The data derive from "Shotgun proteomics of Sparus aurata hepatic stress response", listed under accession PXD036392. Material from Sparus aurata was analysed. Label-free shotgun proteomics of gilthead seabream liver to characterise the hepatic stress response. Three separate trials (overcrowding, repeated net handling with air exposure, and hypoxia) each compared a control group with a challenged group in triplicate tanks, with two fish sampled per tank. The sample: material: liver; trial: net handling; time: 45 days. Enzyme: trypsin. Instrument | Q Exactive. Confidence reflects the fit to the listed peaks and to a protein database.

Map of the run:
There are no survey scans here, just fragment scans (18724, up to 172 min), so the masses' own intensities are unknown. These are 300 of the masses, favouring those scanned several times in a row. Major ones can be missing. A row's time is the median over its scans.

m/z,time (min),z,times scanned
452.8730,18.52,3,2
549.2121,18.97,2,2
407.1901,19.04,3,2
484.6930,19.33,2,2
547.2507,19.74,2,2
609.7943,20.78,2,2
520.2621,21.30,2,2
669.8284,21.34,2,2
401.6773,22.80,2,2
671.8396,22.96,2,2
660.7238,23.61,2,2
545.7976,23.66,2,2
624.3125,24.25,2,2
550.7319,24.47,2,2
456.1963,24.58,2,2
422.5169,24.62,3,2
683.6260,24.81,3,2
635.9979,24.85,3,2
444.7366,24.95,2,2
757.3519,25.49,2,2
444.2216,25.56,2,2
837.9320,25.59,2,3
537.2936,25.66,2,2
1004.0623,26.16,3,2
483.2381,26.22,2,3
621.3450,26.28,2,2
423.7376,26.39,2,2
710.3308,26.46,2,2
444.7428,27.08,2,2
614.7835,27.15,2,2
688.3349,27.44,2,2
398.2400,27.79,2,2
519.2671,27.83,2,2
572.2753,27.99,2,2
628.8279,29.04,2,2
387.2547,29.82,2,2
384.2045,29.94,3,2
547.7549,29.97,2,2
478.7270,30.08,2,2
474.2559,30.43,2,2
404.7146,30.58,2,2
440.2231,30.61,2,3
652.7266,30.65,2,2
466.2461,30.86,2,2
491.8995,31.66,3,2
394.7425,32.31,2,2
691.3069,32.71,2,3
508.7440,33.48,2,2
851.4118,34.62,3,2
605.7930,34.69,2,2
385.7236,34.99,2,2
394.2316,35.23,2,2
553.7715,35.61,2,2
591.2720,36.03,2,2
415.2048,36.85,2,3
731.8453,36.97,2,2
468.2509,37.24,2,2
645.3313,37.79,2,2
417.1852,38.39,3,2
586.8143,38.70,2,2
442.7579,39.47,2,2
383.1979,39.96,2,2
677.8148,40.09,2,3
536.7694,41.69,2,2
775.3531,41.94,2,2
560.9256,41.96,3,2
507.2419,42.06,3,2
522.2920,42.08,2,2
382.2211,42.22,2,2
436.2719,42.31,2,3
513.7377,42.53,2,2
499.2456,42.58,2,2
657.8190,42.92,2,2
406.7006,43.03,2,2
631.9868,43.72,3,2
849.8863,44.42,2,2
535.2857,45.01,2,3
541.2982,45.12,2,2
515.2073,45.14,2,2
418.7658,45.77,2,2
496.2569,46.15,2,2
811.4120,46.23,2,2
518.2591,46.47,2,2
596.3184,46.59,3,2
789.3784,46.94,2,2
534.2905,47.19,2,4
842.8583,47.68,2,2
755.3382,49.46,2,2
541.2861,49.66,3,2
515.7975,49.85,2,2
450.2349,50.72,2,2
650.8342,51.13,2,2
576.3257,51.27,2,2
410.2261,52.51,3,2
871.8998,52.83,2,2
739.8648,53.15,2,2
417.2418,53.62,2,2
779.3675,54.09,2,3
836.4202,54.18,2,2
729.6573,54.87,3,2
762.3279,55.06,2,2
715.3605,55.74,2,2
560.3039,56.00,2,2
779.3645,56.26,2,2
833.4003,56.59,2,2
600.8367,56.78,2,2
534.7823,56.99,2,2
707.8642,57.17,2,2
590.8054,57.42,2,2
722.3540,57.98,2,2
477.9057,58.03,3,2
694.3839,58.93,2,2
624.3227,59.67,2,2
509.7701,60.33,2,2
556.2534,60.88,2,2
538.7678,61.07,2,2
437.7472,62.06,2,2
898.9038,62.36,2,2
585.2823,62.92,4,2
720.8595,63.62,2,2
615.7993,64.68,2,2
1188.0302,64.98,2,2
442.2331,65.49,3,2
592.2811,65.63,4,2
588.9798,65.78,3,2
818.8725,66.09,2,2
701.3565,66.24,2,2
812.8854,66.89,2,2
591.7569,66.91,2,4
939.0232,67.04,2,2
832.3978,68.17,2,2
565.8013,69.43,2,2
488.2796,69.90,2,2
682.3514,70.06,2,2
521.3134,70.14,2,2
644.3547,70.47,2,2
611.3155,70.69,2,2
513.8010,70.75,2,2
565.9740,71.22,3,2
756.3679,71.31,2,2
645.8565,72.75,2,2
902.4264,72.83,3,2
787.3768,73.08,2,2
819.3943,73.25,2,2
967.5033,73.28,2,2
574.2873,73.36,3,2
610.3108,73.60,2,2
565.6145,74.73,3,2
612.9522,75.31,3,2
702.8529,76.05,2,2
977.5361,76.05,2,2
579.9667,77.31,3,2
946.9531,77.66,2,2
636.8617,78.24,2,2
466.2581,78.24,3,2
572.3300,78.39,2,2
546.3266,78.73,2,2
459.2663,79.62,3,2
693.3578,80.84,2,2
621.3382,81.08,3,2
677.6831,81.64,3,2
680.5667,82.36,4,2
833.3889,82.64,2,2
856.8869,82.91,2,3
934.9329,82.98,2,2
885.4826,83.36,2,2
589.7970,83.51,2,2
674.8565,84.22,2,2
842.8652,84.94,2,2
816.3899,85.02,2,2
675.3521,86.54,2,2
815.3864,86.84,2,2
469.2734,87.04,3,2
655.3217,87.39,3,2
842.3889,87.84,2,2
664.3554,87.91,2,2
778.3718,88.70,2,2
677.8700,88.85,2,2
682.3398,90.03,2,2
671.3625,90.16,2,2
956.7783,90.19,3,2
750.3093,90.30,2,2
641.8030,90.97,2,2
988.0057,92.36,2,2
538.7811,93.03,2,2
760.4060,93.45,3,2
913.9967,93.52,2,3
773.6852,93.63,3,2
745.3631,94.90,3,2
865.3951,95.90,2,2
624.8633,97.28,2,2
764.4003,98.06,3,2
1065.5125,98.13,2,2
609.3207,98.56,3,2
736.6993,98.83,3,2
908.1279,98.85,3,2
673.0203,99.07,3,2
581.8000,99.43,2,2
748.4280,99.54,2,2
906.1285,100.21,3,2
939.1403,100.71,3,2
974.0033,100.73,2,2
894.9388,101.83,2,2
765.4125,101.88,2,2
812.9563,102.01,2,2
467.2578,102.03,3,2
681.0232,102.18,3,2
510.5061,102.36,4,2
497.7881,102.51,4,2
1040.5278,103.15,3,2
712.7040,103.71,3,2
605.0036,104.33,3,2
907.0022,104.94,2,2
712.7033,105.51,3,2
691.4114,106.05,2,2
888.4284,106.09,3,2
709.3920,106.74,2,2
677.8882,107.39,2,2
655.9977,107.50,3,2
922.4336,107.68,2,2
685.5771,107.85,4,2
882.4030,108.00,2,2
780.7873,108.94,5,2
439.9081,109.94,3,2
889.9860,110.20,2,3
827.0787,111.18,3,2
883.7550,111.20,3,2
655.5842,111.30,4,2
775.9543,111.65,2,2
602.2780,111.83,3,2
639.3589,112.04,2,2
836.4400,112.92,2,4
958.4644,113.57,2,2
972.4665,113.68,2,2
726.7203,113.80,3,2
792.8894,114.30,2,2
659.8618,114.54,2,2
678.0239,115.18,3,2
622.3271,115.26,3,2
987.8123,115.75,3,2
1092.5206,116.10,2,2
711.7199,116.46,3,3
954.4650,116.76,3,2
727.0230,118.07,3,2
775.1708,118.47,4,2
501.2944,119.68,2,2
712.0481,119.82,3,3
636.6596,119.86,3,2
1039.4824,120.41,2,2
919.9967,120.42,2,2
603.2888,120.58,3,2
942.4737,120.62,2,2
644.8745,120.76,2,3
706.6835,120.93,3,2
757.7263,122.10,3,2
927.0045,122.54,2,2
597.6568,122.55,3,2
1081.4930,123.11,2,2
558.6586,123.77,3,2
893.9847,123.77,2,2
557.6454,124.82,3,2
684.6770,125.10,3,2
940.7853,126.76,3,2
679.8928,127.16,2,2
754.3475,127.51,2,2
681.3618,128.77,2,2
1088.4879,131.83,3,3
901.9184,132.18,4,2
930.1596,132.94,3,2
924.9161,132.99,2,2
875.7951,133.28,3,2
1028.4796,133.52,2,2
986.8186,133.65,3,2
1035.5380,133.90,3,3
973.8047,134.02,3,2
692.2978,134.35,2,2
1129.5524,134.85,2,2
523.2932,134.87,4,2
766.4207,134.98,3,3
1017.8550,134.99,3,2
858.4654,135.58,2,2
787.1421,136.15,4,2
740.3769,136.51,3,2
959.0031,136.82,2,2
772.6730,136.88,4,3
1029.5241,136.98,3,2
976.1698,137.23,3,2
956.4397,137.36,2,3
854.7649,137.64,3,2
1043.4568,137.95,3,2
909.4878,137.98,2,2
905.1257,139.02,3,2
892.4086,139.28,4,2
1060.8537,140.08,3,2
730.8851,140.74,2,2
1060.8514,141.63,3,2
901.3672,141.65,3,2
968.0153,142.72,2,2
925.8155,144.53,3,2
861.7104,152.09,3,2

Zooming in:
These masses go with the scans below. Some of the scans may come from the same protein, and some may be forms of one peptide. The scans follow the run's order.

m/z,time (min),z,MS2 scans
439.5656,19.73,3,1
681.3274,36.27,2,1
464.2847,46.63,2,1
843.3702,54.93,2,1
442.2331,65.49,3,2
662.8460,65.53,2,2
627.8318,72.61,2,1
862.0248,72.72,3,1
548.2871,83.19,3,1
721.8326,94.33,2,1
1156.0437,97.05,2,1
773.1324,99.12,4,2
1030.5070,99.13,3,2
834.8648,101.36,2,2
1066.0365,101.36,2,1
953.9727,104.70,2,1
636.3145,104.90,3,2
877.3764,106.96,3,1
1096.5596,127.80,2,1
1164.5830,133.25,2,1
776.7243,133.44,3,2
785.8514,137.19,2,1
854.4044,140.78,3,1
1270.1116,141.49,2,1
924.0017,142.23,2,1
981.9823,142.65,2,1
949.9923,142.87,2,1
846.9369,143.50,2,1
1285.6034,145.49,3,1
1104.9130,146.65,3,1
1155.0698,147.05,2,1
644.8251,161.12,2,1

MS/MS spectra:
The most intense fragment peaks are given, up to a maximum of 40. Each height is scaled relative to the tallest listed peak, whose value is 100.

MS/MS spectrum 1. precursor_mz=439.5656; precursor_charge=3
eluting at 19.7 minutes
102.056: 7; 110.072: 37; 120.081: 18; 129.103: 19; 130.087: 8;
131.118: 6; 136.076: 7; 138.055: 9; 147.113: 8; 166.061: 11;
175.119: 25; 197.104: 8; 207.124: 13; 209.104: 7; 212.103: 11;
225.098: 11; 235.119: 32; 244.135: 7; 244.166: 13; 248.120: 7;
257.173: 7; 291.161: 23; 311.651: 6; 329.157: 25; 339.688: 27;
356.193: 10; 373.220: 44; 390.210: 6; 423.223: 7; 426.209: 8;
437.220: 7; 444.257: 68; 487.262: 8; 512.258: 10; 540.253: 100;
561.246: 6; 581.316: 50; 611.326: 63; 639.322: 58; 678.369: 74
What each peak is:
ion	m/z
y1	175.119
y3	373.220
y4	444.257
y5	581.316
y5++	291.161
y6	678.369
y6++	339.688
b3	329.157
b4	426.209
b5	540.253
b6	639.322
b8++	437.220
y3-NH3	356.193
b2-NH3	197.104
b6-NH3++	311.651
b10-H2O++	512.258
a6	611.326
PH-CO internal	207.124
HA internal	209.104
PN internal	212.103
PH internal	235.119
imm(H)	110.072
Hits: {"GRDPNVPHAPTR": 0.99}
Source protein: Urocanate hydratase (UROC1, A0A671VXR9)

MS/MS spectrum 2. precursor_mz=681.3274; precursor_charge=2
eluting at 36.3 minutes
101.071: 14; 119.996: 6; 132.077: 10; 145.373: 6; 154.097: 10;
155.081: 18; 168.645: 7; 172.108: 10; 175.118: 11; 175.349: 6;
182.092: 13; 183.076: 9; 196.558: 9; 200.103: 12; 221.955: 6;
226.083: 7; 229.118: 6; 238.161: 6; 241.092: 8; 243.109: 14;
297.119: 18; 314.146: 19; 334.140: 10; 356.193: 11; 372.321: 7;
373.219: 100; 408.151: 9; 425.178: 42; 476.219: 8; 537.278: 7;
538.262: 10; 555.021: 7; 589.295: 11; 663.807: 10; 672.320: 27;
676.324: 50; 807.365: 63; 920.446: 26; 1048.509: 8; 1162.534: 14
What each peak is:
ion	m/z
y1	175.118
y3	373.219
y5	589.295
y6	676.324
y7	807.365
y8	920.446
y9	1048.509
b2	200.103
b3	314.146
y3-NH3	356.193
b2-H2O	182.092
b2-NH3	183.076
b3-NH3	297.119
b4-NH3	425.178
b5-H2O	537.278
b5-NH3	538.262
a1	101.071
a2	172.108
prec-H2O++	672.320
NQ internal	243.109
Hits: {"QANQLMSTDPTR": 0.99}
Source protein: Urocanate hydratase (UROC1, A0A671VXR9)

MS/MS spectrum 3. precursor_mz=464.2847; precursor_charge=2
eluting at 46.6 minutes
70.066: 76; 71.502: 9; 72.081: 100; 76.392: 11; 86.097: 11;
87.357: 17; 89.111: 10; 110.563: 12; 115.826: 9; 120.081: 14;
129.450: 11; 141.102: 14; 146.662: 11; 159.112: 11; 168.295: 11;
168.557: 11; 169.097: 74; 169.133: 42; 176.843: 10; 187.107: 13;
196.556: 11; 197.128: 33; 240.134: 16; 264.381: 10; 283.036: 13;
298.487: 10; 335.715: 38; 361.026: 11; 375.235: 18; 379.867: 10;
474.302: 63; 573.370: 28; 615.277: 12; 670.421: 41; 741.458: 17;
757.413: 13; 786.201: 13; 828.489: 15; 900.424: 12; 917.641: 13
What each peak is:
ion	m/z
y3	375.235
y4	474.302
y5	573.370
y6	670.421
y6++	335.715
y7	741.458
y8	828.489
b2	187.107
b2-H2O	169.097
b3-H2O	240.134
a2	159.112
PV-CO internal	169.133
PV internal	197.128
imm(P)	70.066
imm(V)	72.081
imm(L/I)	86.097
Hits: {"VSAPVVLSR": 0.99}
Source protein: Urocanate hydratase (UROC1, A0A671VXR9)

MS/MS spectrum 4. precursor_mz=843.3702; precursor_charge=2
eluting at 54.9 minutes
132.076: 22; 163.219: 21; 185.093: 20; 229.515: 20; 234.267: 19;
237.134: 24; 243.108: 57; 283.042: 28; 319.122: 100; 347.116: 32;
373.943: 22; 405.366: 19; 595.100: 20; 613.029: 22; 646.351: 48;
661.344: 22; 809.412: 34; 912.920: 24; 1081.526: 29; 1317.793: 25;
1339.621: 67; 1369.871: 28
What each peak is:
ion	m/z
y5	646.351
y6	809.412
y9	1081.526
y12	1339.621
b2	347.116
a2	319.122
Hits: {"C(cam)WSGNSNAYETIQR": 0.90}
Source protein: Urocanate hydratase (UROC1, A0A671VXR9)

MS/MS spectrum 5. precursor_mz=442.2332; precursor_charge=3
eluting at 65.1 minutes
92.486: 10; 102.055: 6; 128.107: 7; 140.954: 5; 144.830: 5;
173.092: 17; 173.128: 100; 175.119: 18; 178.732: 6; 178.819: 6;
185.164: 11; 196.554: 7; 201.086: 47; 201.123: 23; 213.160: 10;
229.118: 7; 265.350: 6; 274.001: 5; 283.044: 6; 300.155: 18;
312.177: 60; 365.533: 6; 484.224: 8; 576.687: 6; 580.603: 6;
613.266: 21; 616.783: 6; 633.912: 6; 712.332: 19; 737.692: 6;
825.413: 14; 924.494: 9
What each peak is:
ion	m/z
y1	175.119
y2	312.177
y4	484.224
y5	613.266
y6	712.332
y7	825.413
y8	924.494
b2	201.123
a2	173.128
AE-CO internal	173.092
VL-CO internal	185.164
AE internal	201.086
VL internal	213.160
EV internal	229.118
AEV internal	300.155
imm(E)	102.055
Hits: {"SLAEVLVEGDHR": 0.99}
Source protein: Uncharacterized oxidoreductase YjmC-like (LOC115587339, A0A671UD72)

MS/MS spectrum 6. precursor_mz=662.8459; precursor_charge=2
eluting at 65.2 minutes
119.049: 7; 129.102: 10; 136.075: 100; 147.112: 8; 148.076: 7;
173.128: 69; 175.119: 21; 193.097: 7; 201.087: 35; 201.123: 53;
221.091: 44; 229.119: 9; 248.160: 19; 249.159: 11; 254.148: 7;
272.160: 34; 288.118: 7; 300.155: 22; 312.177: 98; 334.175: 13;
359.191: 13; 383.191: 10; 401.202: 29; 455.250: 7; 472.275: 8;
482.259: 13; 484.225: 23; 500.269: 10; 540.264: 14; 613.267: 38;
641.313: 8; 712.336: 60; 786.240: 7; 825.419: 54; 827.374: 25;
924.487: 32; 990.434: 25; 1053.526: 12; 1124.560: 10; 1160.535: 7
The same neutral mass as scan 5, in a different charge state and at about the same time. Shared peaks include scan 5's b2, y1, y2, y4, y5, y6, y7 and y8.
What each peak is:
ion	m/z
y1	175.119
y2	312.177
y4	484.225
y5	613.267
y6	712.336
y7	825.419
y8	924.487
y9	1053.526
y10	1124.560
b2	201.123
b3	272.160
b4	401.202
b5	500.269
b3-H2O	254.148
b4-H2O	383.191
b5-H2O	482.259
a2	173.128
a5	472.275
AE internal	201.087
EV internal	229.119
AEV internal	300.155
Hits: {"SLAEVLVEGDHR": 0.99}
Source protein: Uncharacterized oxidoreductase YjmC-like (LOC115587339, A0A671UD72)
Probably co-isolated: YGLYDATYETK, 2+, precursor 662.31. Ions: y1 147.112, b2 221.091, y2 248.160, b3 334.175, y4 540.264, y5 641.313, y7 827.374, y8 990.434

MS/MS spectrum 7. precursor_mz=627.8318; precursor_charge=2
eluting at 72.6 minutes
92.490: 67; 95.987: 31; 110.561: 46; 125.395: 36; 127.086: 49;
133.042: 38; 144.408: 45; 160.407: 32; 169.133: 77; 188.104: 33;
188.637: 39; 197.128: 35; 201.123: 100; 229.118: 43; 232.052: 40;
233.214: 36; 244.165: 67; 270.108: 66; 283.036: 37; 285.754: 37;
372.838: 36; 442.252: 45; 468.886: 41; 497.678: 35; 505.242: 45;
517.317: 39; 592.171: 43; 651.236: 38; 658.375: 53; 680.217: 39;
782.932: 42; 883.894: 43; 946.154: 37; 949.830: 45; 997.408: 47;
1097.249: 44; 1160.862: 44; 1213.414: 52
What each peak is:
ion	m/z
y2	244.165
y6	658.375
b2	229.118
a2	201.123
Hits: {"VEGPDVDVSLPK": 0.90}
Source protein: AHNAK nucleoprotein (AHNAK, A0A671VWS5)

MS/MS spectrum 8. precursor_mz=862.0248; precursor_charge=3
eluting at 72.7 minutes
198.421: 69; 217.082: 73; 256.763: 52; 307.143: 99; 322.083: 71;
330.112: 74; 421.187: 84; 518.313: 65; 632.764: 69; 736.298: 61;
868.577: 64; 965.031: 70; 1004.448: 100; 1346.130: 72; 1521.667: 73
What each peak is:
ion	m/z
y2	307.143
y3	421.187
y10	1004.448
b2	217.082
b3-H2O	330.112
Hits: {"DTMVC(cam)AGGDGVVSGC(cam)NGDSGGPLNC(cam)K": 0.60}
Source protein: Elastase 2 like (LOC115584357, A0A671X6W7), if the peptide is right

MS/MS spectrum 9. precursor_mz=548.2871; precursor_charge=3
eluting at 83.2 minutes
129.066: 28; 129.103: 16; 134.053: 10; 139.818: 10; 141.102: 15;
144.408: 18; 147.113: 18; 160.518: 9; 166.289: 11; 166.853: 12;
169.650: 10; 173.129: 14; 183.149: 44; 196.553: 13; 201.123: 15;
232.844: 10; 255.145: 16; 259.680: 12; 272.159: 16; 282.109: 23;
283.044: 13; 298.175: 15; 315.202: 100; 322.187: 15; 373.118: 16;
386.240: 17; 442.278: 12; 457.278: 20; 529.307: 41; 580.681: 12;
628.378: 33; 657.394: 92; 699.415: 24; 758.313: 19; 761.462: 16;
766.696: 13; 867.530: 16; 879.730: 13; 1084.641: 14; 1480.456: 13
What each peak is:
ion	m/z
y1	147.113
y3	315.202
y4	386.240
y5	457.278
y7	657.394
y9	867.530
y1-H2O	129.103
y2-NH3	201.123
y3-NH3	298.175
b3-H2O	373.118
b7-H2O	758.313
TLG internal	272.159
Hits: {"EC(cam)TLGTNPISLAAPAK": 0.90}
Source protein: Uncharacterized oxidoreductase YjmC-like (LOC115587339, A0A671UD72)
Probably co-isolated: ALHILVNNAAVSGLPR, 3+, precursor 548.99. Ions: b3 322.187, y4 442.278, y5 529.307, y6 628.378, y7 699.415, b7 761.462

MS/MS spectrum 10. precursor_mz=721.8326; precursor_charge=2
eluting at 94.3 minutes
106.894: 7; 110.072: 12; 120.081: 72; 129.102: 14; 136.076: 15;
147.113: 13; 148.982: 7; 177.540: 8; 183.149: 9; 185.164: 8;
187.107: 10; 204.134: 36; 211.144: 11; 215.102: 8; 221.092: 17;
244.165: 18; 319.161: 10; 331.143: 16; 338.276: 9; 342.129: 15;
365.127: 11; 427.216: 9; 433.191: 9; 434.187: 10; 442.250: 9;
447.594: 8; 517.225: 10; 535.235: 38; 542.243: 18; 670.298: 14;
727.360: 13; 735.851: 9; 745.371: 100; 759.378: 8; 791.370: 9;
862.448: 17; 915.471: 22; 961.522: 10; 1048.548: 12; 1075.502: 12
What each peak is:
ion	m/z
y1	147.113
y2	204.134
y3	319.161
y4	434.187
y5	535.235
y7	745.371
y9	915.471
y10	1075.502
b2	221.092
y1-H2O	129.102
y2-NH3	187.107
y5-H2O	517.225
y7-H2O	727.360
IP-CO internal	183.149
IP internal	211.144
C(cam)GI internal	331.143
GFC(cam) internal	365.127
PITD internal	427.216
PITDD internal	542.243
imm(F)	120.081
imm(Y)	136.076
Hits: {"YGFC(cam)GIPITDDGK": 0.99}
Source protein: Inosine-5'-monophosphate dehydrogenase (IMPDH2, A0A671YW46)

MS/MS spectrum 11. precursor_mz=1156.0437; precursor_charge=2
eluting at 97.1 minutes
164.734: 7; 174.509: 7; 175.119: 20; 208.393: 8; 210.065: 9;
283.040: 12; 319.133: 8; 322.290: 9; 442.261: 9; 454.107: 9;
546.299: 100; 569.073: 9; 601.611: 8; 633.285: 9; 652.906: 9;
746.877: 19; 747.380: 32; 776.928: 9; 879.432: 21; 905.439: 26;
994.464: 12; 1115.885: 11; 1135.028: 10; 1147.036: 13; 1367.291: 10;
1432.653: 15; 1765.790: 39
What each peak is:
ion	m/z
y1	175.119
y6	546.299
y9	879.432
y10	994.464
y14++	746.877
y17++	905.439
b13	1432.653
b16	1765.790
prec-H2O++	1147.036
y14++ 13C	747.380
Hits: {"GLSEDTTDQTLRDAFDGATAAR": 0.90}
Source protein: Nucleolin (ncl, A0A671Z3U5)

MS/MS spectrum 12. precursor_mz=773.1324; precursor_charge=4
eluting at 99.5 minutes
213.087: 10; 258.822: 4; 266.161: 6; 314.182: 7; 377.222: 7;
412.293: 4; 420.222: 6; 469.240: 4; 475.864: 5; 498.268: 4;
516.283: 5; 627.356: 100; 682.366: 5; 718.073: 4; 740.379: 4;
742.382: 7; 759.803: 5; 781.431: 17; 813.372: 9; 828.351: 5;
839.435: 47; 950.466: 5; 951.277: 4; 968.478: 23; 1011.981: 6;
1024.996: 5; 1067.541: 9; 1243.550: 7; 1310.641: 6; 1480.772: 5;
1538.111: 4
What each peak is:
ion	m/z
y5	627.356
y5++	314.182
y6	742.382
y7	839.435
y7++	420.222
y8	968.478
y9	1067.541
y11	1310.641
b2	266.161
b6	682.366
b7	781.431
b14++	740.379
b18++	1011.981
y8-H2O	950.466
PD internal	213.087
PSGNL internal	469.240
PFTAV internal	516.283
Hits: {"HKPFTAVPSGNLTENWNEVEPDPNQLR": 0.90}
Source protein: Homogentisate 1,2-dioxygenase (HGD, A0A671WGN9)

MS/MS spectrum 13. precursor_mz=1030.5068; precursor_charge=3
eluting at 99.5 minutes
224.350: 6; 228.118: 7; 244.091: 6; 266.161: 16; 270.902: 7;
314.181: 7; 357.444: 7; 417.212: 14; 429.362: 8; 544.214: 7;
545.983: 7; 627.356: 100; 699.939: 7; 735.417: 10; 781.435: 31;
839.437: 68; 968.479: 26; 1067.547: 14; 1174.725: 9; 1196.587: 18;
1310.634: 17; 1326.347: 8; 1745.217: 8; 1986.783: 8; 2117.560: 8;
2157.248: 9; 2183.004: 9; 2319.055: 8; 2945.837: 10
Same neutral mass as scan 12, in a different charge state and at about the same time. Shared peaks include scan 12's b2, b7, y5, y5++, y7, y8, y9 and y11.
What each peak is:
ion	m/z
y5	627.356
y5++	314.181
y7	839.437
y8	968.479
y9	1067.547
y10	1196.587
y11	1310.634
b2	266.161
b7	781.435
EN internal	244.091
PFTA internal	417.212
ENWN internal	544.214
Hits: {"HKPFTAVPSGNLTENWNEVEPDPNQLR": 0.90}
Source protein: Homogentisate 1,2-dioxygenase (HGD, A0A671WGN9)

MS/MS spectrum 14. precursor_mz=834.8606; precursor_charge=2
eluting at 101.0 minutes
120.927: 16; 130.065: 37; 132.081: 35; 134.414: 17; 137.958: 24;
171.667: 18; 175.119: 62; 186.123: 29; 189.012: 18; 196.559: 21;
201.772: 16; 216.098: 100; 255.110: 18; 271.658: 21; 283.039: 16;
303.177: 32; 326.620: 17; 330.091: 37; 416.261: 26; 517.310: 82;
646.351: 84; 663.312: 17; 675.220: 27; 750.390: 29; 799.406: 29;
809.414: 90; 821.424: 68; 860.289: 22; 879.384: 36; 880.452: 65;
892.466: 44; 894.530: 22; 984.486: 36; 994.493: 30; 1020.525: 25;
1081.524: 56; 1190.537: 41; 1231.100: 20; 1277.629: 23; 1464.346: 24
Relative to scan 4, the neutral mass is about 17.02 Da lighter. Recurring here: that scan's y5, y6 and y9. Shifted by that mass: scan 4's b2 to 330.091.
What each peak is:
ion	m/z
y1	175.119
y2	303.177
y3	416.261
y4	517.310
y5	646.351
y6	809.414
y7	880.452
y8	994.493
y9	1081.524
b2	330.091
b6	675.220
Hits: {"C(pyrocam)WSGNSNAYETIQR": 0.75}
Source protein: Urocanate hydratase (UROC1, A0A671VXR9), if the peptide is right

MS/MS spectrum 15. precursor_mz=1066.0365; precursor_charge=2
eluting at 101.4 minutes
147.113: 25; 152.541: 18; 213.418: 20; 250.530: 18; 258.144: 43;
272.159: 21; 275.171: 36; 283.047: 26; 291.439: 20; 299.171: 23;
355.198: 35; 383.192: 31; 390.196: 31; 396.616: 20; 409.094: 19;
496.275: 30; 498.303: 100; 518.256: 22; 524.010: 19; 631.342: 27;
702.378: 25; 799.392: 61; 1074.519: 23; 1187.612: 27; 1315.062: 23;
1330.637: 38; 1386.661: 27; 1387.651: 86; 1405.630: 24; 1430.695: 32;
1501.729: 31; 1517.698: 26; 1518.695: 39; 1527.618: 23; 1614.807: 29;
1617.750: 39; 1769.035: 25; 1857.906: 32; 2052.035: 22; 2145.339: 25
What each peak is: -
Hits: unknown

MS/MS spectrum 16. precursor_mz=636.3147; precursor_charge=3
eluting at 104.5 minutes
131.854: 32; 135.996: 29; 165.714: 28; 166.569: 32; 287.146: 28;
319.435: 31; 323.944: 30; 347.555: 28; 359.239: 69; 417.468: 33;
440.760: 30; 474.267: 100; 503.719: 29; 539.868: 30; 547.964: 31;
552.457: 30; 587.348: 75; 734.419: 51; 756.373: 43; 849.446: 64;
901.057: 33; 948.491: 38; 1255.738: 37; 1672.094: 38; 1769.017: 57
What each peak is:
ion	m/z
y3	359.239
y4	474.267
y5	587.348
y6	734.419
y7	849.446
b6	756.373
Hits: {"LNEHYVNTSDFLDAIR": 0.90}
Source protein: Isocitrate dehydrogenase [NADP] (IDH2, A0A671WTN6)

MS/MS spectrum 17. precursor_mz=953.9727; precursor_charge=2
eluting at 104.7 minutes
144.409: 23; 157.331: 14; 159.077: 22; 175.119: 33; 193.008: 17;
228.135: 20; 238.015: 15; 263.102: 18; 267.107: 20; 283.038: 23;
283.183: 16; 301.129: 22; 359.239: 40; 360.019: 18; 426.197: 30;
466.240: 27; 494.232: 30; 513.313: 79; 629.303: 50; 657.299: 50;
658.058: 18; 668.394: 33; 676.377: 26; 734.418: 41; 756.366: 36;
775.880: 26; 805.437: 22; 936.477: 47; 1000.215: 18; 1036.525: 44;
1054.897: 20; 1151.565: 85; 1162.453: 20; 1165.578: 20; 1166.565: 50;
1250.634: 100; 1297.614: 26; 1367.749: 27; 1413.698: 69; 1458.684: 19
Same neutral mass as scan 16, at another charge and at about the same time. Recurring here: scan 16's b6, y3 and y6.
What each peak is:
ion	m/z
y1	175.119
y3	359.239
y6	734.418
y8	936.477
y10	1151.565
y11	1250.634
y12	1413.698
y13++	775.880
b2	228.135
b4	494.232
b5	657.299
b6	756.366
a4	466.240
a5	629.303
DF internal	263.102
EH internal	267.107
HY internal	301.129
Hits: {"LNEHYVNTSDFLDAIR": 0.99}
Source protein: Isocitrate dehydrogenase [NADP] (IDH2, A0A671WTN6)

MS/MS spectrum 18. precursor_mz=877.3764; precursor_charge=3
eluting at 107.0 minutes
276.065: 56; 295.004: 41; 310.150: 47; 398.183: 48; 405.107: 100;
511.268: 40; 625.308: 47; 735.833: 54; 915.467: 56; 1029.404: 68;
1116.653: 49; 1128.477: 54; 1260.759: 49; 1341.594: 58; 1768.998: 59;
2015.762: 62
What each peak is:
ion	m/z
y8	1029.404
y9	1128.477
y11	1341.594
b2	276.065
b3	405.107
PYH internal	398.183
IPYH internal	511.268
PYHIN internal	625.308
Hits: {"C(cam)DEM(ox)GGIPYHINVVNYMNEC(cam)AK": 0.60}
Source protein: Uncharacterized oxidoreductase YjmC-like (LOC115587339, A0A671UD72), if the peptide is right

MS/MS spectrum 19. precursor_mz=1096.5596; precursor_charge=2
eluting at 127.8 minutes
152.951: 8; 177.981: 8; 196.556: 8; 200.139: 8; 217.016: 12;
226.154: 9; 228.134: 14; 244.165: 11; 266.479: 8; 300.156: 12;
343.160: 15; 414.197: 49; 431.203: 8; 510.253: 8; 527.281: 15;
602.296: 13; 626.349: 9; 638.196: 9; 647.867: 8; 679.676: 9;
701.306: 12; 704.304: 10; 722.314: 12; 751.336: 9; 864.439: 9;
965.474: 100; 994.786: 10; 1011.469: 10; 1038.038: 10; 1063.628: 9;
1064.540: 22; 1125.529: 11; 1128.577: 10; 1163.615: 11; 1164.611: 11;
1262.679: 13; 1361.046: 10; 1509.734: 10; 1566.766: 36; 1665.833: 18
What each peak is:
ion	m/z
y2	244.165
y8	965.474
y9	1064.540
y10	1163.615
y11	1262.679
y13	1509.734
y14	1566.766
y15	1665.833
b2	228.134
b3	343.160
b4	414.197
b5	527.281
b6	626.349
b11	1128.577
y2-H2O	226.154
b5-NH3	510.253
a2	200.139
LDA internal	300.156
PC(cam)SYTL internal	722.314
y10 13C	1164.611
Hits: {"NLDALVGSC(cam)VVVPC(cam)SYTLPK": 0.99}
Source protein: Ig-like domain-containing protein (LOC115567109, A0A671XIU5)

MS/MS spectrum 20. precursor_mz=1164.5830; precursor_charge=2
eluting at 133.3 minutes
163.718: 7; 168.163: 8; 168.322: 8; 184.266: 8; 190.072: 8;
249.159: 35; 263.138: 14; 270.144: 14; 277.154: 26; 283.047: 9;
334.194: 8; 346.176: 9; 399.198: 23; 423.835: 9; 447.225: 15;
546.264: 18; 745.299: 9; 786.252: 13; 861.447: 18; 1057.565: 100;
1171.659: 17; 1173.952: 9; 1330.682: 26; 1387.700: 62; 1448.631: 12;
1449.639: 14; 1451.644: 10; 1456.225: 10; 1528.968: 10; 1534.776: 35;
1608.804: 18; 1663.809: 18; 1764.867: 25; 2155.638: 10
What each peak is:
ion	m/z
y3	399.198
y4	546.264
y7	861.447
y9	1057.565
y11	1330.682
y12	1387.700
y13	1534.776
y14	1663.809
y15	1764.867
b2	277.154
b3-H2O	346.176
b4-H2O	447.225
a2	249.159
Hits: {"YISTVTEFGC(cam)IPVTTLFHDK": 0.99}
Source protein: Ependymin-2-like (LOC115590600, A0A671U347)

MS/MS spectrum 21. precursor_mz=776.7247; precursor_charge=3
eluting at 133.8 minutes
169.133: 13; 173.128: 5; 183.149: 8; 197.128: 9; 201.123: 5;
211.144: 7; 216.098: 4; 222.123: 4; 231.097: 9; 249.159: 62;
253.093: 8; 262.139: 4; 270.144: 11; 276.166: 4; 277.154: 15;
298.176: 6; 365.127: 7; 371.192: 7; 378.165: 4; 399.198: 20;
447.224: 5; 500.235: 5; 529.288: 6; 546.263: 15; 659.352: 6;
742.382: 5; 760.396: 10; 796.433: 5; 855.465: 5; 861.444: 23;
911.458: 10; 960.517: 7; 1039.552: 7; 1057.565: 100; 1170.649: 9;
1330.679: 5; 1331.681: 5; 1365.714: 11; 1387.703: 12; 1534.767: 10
Same neutral mass as scan 20, at another charge. The peaks in common include scan 20's b2, y3, y4, y7, y9, y11, y12 and y13.
What each peak is:
ion	m/z
y2	262.139
y3	399.198
y4	546.263
y5	659.352
y6	760.396
y7	861.444
y8	960.517
y9	1057.565
y9++	529.288
y10	1170.649
y11	1330.679
y12	1387.703
y13	1534.767
b2	277.154
y6-H2O	742.382
y9-H2O	1039.552
b4-H2O	447.224
a2	249.159
PV-CO internal	169.133
IS-CO internal	173.128
IP-CO internal	183.149
PV internal	197.128
IS internal	201.123
IP internal	211.144
TE internal	231.097
HD internal	253.093
PVT internal	298.176
FGC(cam) internal	365.127
TEF internal	378.165
y11 13C	1331.681
Hits: {"YISTVTEFGC(cam)IPVTTLFHDK": 0.99}
Source protein: Ependymin-2-like (LOC115590600, A0A671U347)

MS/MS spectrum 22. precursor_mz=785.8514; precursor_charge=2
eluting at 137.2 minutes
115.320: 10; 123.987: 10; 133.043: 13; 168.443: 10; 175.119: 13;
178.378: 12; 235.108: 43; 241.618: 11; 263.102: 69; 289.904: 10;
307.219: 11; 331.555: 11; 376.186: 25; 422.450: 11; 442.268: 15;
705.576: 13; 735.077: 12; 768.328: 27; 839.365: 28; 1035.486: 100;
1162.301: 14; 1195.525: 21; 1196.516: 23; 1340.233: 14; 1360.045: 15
What each peak is:
ion	m/z
y1	175.119
y5	768.328
y6	839.365
y8	1035.486
y9	1195.525
b2	263.102
b3	376.186
a2	235.108
imm(C(cam))	133.043
Hits: {"DFLC(cam)PVAWYEDR": 0.99}
Source protein: Homogentisate 1,2-dioxygenase (HGD, A0A671WGN9)

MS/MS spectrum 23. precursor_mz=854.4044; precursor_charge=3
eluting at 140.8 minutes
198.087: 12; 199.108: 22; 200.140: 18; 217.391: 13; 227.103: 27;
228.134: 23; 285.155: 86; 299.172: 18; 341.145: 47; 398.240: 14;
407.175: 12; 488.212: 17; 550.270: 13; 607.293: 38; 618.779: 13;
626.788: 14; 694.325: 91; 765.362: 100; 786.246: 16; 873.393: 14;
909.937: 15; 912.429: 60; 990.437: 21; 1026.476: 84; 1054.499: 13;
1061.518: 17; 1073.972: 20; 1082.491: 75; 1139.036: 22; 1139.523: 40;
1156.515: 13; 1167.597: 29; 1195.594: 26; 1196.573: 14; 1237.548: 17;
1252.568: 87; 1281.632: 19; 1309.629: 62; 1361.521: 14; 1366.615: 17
What each peak is: -
Hits: not identified

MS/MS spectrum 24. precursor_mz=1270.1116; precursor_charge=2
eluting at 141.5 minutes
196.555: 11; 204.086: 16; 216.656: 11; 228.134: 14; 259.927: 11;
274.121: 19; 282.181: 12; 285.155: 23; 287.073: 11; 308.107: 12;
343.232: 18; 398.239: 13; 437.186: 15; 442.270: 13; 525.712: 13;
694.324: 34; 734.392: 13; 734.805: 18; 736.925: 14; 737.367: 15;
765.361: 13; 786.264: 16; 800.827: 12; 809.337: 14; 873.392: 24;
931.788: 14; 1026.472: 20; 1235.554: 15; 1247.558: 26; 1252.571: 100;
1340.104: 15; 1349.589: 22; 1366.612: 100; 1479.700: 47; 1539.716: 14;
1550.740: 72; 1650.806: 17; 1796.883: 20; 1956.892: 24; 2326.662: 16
What each peak is:
ion	m/z
y6	694.324
y7	765.361
y9	1026.472
y11	1252.571
y12	1366.612
y13	1479.700
y14	1550.740
y16	1796.883
y17	1956.892
b3	285.155
b4	398.239
y11-NH3	1235.554
y12-NH3	1349.589
b8-NH3	873.392
NL internal	228.134
C(cam)F internal	308.107
Hits: {"VANLGQC(cam)FVAINPENFASGFNNR": 0.99}
Source protein: Uncharacterized oxidoreductase YjmC-like (LOC115587339, A0A671UD72)

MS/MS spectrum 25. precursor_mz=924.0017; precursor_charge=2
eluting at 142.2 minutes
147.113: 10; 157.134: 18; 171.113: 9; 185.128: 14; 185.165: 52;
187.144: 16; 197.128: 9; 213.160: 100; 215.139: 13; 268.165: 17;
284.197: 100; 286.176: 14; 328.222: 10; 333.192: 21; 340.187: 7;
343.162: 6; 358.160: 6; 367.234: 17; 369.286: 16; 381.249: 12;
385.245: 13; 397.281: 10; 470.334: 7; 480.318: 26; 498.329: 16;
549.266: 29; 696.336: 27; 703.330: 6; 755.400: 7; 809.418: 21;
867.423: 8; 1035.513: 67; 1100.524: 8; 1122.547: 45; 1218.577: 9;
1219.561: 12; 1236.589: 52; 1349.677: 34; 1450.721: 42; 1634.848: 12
What each peak is:
ion	m/z
y1	147.113
y2	333.192
y4	549.266
y5	696.336
y6	809.418
y8	1035.513
y9	1122.547
y10	1236.589
y11	1349.677
y12	1450.721
y14	1634.848
b2	213.160
b3	284.197
b4	397.281
b5	498.329
y10-H2O	1218.577
y10-NH3	1219.561
b5-H2O	480.318
a2	185.165
a4	369.286
a5	470.334
AI-CO internal	157.134
VA internal	171.113
AI internal	185.128
IT-CO internal	187.144
IT-H2O internal	197.128
IT internal	215.139
AIT-H2O internal	268.165
AIT internal	286.176
ITL internal	328.222
PEL internal	340.187
VAIT internal	385.245
PELFSE internal	703.330
Hits: {"IVAITLNSPELFSEWK": 0.99}
Source protein: Aspartate aminotransferase (GOT1, A0A671W439)

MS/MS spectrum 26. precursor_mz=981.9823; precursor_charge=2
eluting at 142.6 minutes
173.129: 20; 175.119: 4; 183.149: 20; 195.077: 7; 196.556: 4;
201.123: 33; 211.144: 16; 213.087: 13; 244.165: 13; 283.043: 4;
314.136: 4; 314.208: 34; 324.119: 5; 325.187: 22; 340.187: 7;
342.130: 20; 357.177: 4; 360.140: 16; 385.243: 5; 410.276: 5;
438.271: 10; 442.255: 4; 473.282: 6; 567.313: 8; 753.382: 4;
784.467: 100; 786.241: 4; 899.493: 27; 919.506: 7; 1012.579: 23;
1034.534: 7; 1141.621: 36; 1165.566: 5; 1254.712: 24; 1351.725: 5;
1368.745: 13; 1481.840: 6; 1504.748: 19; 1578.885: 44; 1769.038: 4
What each peak is:
ion	m/z
y2	244.165
y8	919.506
y9	1034.534
y10	1165.566
y13	1504.748
b3	360.140
b2-H2O	213.087
b3-H2O	342.130
Hits: {"ETEVPLEMDFQGVLMPK": 0.90}
Source protein: a variant or close relative of Cytochrome P450 3A (LOC115579252, A0A671TVE8)
Probably co-isolated: SLLAPLNLEIDPTIQAVR, 2+, precursor 982.06. Ions: y1 175.119, b2 201.123, b3 314.208, b4 385.243, y4 473.282, y7 784.467, y8 899.493, y9 1012.579, y10 1141.621, y11 1254.712, y12 1368.745, y13 1481.840, y14 1578.885

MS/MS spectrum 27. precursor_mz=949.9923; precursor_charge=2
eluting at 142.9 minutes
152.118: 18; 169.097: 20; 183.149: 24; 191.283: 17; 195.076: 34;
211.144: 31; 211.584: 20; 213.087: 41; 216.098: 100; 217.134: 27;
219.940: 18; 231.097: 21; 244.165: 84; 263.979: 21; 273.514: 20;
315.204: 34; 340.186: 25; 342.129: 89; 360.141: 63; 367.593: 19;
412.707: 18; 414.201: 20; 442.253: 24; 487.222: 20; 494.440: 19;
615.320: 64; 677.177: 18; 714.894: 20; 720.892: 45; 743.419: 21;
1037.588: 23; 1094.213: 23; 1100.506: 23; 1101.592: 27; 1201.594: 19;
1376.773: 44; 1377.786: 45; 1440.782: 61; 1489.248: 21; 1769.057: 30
What each peak is:
ion	m/z
y2	244.165
y3	315.204
y10	1101.592
y13	1440.782
y13++	720.892
b2	231.097
b3	360.141
y13-CH4SO	1376.773
b2-H2O	213.087
b3-H2O	342.129
PLE internal	340.186
DIQG internal	414.201
PLEM(ox) internal	487.222
y13-CH4SO 13C	1377.786
Hits: {"ETEVPLEM(ox)DIQGLLAPK": 0.90}
Source protein: a variant or close relative of Cytochrome P450 3A (LOC115579252, A0A671TVE8)

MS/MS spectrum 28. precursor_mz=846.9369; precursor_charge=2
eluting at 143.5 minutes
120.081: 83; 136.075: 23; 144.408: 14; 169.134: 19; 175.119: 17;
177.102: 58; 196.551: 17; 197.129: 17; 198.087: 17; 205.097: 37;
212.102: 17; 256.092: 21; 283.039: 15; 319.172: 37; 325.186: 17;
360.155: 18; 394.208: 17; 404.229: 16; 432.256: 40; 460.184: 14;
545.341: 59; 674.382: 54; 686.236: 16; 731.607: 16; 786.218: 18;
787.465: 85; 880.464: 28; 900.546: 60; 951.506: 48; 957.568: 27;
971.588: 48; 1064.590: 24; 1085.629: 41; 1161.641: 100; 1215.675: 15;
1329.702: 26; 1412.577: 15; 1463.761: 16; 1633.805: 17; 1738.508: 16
What each peak is:
ion	m/z
y1	175.119
y7	880.464
y8	951.506
y9	1064.590
y10	1161.641
y13	1463.761
b2-H2O	212.102
NPI internal	325.186
imm(F)	120.081
Hits: {"QTSTNPIASIFAWTR": 0.90}
Source protein: Isocitrate dehydrogenase [NADP] (IDH2, A0A671WTN6)
Probably co-isolated: GFGTDENAIIELLGSR, 2+, precursor 846.43. Ions: b2 205.097, y3 319.172, y4 432.256, y5 545.341, y6 674.382, y7 787.465, y8 900.546, y9 971.588, y10 1085.629, y12 1329.702

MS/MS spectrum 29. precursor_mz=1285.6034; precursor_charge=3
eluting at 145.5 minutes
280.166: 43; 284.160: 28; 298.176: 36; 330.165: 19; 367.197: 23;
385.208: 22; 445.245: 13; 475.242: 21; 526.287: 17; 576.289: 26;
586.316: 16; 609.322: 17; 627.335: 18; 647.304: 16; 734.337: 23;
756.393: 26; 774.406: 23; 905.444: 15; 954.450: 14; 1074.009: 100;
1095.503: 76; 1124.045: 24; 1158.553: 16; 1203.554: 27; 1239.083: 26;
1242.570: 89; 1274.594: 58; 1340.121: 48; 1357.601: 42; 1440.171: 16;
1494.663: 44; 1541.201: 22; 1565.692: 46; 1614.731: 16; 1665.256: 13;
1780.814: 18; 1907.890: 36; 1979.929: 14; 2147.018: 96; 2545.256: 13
What each peak is:
ion	m/z
y4	475.242
y5	576.289
y9	1095.503
y10	1242.570
y11	1357.601
y12	1494.663
y13	1565.692
y17	1907.890
y17++	954.450
y20	2147.018
y20++	1074.009
y22++	1203.554
y23++	1239.083
y24++	1274.594
y25++	1340.121
y27++	1440.171
y29++	1541.201
y30++	1614.731
y31++	1665.256
b3	330.165
b5	526.287
b6	627.335
b7	774.406
b6-H2O	609.322
b7-H2O	756.393
b11-H2O	1158.553
PVT-H2O internal	280.166
SPV internal	284.160
PVT internal	298.176
SPVT internal	385.208
PVTF internal	445.245
PVTFSD internal	647.304
Hits: {"LESPVTFSDSIMAAC(cam)VPAAGATLAHDFPC(cam)YVTGWGR": 0.99}
Source protein: Elastase 2 like (LOC115584357, A0A671X6W7)

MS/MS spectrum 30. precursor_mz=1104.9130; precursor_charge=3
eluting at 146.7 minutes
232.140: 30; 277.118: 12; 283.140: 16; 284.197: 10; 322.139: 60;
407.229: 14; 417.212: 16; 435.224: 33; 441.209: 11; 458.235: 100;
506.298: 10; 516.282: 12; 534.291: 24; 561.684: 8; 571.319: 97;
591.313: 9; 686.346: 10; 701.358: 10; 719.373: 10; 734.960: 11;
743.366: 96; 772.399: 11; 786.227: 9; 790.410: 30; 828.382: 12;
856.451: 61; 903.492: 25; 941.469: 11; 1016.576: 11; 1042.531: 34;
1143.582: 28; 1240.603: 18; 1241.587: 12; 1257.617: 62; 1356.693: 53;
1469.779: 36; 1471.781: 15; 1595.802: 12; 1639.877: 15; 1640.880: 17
What each peak is:
ion	m/z
y2	232.140
y4	458.235
y5	571.319
y6	686.346
y7	743.366
y8	856.451
y9	1042.531
y10	1143.582
y11	1257.617
y12	1356.693
y13	1469.779
y15	1639.877
b3	322.139
b4	435.224
b5	534.291
b6	591.313
b7	719.373
b8	790.410
b9	903.492
b10	1016.576
y4-NH3	441.209
y11-NH3	1240.603
b4-H2O	417.212
b5-H2O	516.282
b7-H2O	701.358
b8-H2O	772.399
a4	407.229
a5	506.298
PGQ internal	283.140
ILG internal	284.197
y15 13C	1640.880
Hits: {"SAYLVGQAILGSSSGPGQGLLVNTWIGDLPEGR": 0.99}
Source protein: Ependymin-1-like (LOC115588969, A0A671XUL0)

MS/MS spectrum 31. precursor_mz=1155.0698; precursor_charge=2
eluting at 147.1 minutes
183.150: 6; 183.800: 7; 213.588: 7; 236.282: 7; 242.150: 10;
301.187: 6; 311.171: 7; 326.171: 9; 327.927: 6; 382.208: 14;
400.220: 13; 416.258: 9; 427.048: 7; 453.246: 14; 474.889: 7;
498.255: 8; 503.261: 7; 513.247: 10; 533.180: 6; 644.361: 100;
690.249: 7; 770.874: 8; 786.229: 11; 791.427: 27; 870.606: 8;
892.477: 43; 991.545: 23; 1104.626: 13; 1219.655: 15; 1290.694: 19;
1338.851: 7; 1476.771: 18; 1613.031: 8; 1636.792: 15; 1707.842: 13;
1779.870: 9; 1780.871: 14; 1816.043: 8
What each peak is:
ion	m/z
y6	644.361
y7	791.427
y8	892.477
y9	991.545
y10	1104.626
y11	1219.655
y12	1290.694
y13	1476.771
y14	1636.792
y15	1707.842
y3-H2O	301.187
b6-H2O	513.247
AGL internal	242.150
PLD internal	326.171
PLDTA internal	498.255
C(cam)WAD internal	533.180
Hits: {"MASAGLAAC(cam)WADIVTFPLDTAK": 0.90}
Source protein: Dicarboxylate carrier UCP2 (UCP1, A0A671VW90)

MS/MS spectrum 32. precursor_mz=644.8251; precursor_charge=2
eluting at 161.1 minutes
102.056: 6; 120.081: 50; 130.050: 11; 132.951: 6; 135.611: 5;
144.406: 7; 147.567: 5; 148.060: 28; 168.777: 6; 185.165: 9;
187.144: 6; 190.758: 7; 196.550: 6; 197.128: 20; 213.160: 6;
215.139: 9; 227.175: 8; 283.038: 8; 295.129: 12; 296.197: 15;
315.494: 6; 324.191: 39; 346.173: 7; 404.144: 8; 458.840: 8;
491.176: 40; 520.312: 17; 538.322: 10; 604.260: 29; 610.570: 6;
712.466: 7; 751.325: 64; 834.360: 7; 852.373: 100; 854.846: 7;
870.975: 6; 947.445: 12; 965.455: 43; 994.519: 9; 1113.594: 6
What each peak is: -
Hits: no peptide assigned

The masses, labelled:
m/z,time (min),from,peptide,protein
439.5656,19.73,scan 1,GRDPNVPHAPTR,UROC1
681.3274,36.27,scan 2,QANQLMSTDPTR,UROC1
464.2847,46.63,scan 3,VSAPVVLSR,UROC1
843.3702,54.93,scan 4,C(cam)WSGNSNAYETIQR,UROC1
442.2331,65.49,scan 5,SLAEVLVEGDHR,Uncharacterized oxidoreductase YjmC-like (A0A671UD72)
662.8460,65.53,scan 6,SLAEVLVEGDHR,Uncharacterized oxidoreductase YjmC-like (A0A671UD72)
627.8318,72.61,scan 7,VEGPDVDVSLPK,AHNAK
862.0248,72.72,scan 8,DTMVC(cam)AGGDGVVSGC(cam)NGDSGGPLNC(cam)K (uncertain),"Elastase 2 like (A0A671X6W7), if the peptide is right"
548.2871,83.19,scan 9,EC(cam)TLGTNPISLAAPAK,Uncharacterized oxidoreductase YjmC-like (A0A671UD72)
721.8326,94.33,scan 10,YGFC(cam)GIPITDDGK,IMPDH2
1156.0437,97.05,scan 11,GLSEDTTDQTLRDAFDGATAAR,ncl
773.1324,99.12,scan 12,HKPFTAVPSGNLTENWNEVEPDPNQLR,HGD
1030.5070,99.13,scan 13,HKPFTAVPSGNLTENWNEVEPDPNQLR,HGD
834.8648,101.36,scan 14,C(pyrocam)WSGNSNAYETIQR (uncertain),"UROC1, if the peptide is right"
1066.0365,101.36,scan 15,unknown,-
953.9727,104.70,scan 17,LNEHYVNTSDFLDAIR,IDH2
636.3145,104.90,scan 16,LNEHYVNTSDFLDAIR,IDH2
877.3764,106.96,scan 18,C(cam)DEM(ox)GGIPYHINVVNYMNEC(cam)AK (uncertain),"Uncharacterized oxidoreductase YjmC-like (A0A671UD72), if the peptide is right"
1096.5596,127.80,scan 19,NLDALVGSC(cam)VVVPC(cam)SYTLPK,Ig-like domain-containing protein (A0A671XIU5)
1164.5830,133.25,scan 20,YISTVTEFGC(cam)IPVTTLFHDK,Ependymin-2-like (A0A671U347)
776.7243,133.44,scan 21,YISTVTEFGC(cam)IPVTTLFHDK,Ependymin-2-like (A0A671U347)
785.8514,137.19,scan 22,DFLC(cam)PVAWYEDR,HGD
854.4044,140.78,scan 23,unknown,-
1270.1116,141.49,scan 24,VANLGQC(cam)FVAINPENFASGFNNR,Uncharacterized oxidoreductase YjmC-like (A0A671UD72)
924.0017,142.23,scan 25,IVAITLNSPELFSEWK,GOT1
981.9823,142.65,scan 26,ETEVPLEMDFQGVLMPK,a variant or close relative of Cytochrome P450 3A (A0A671TVE8)
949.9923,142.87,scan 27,ETEVPLEM(ox)DIQGLLAPK,a variant or close relative of Cytochrome P450 3A (A0A671TVE8)
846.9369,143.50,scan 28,QTSTNPIASIFAWTR,IDH2
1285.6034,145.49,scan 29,LESPVTFSDSIMAAC(cam)VPAAGATLAHDFPC(cam)YVTGWGR,Elastase 2 like (A0A671X6W7)
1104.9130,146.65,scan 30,SAYLVGQAILGSSSGPGQGLLVNTWIGDLPEGR,Ependymin-1-like (A0A671XUL0)
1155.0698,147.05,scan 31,MASAGLAAC(cam)WADIVTFPLDTAK,UCP1
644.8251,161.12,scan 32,unknown,-

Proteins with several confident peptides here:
- Scans 1, 2, 3 and 4: 4 peptides of Urocanate hydratase (UROC1, A0A671VXR9). These scans cover residues 21-32, 379-390, 550-558 and 650-663 of its 691 residues. Scan 14 may belong here too.
- Scans 5, 6, 9 and 24: 3 peptides of Uncharacterized oxidoreductase YjmC-like (LOC115587339, A0A671UD72). These scans cover residues 31-42, 154-169 and 269-291 of its 362 residues. Scan 18 may belong here too.
- Scans 12, 13 and 22: 2 peptides of Homogentisate 1,2-dioxygenase (HGD, A0A671WGN9). These scans cover residues 67-93 and 218-229 of its 435 residues.
- Scans 16, 17 and 28: 2 peptides of Isocitrate dehydrogenase [NADP] (IDH2, A0A671WTN6). These scans cover residues 367-381 and 431-446 of its 455 residues.
- Scans 26 and 27: 2 peptides of Cytochrome P450 3A (LOC115579252, A0A671TVE8) or of its close relatives.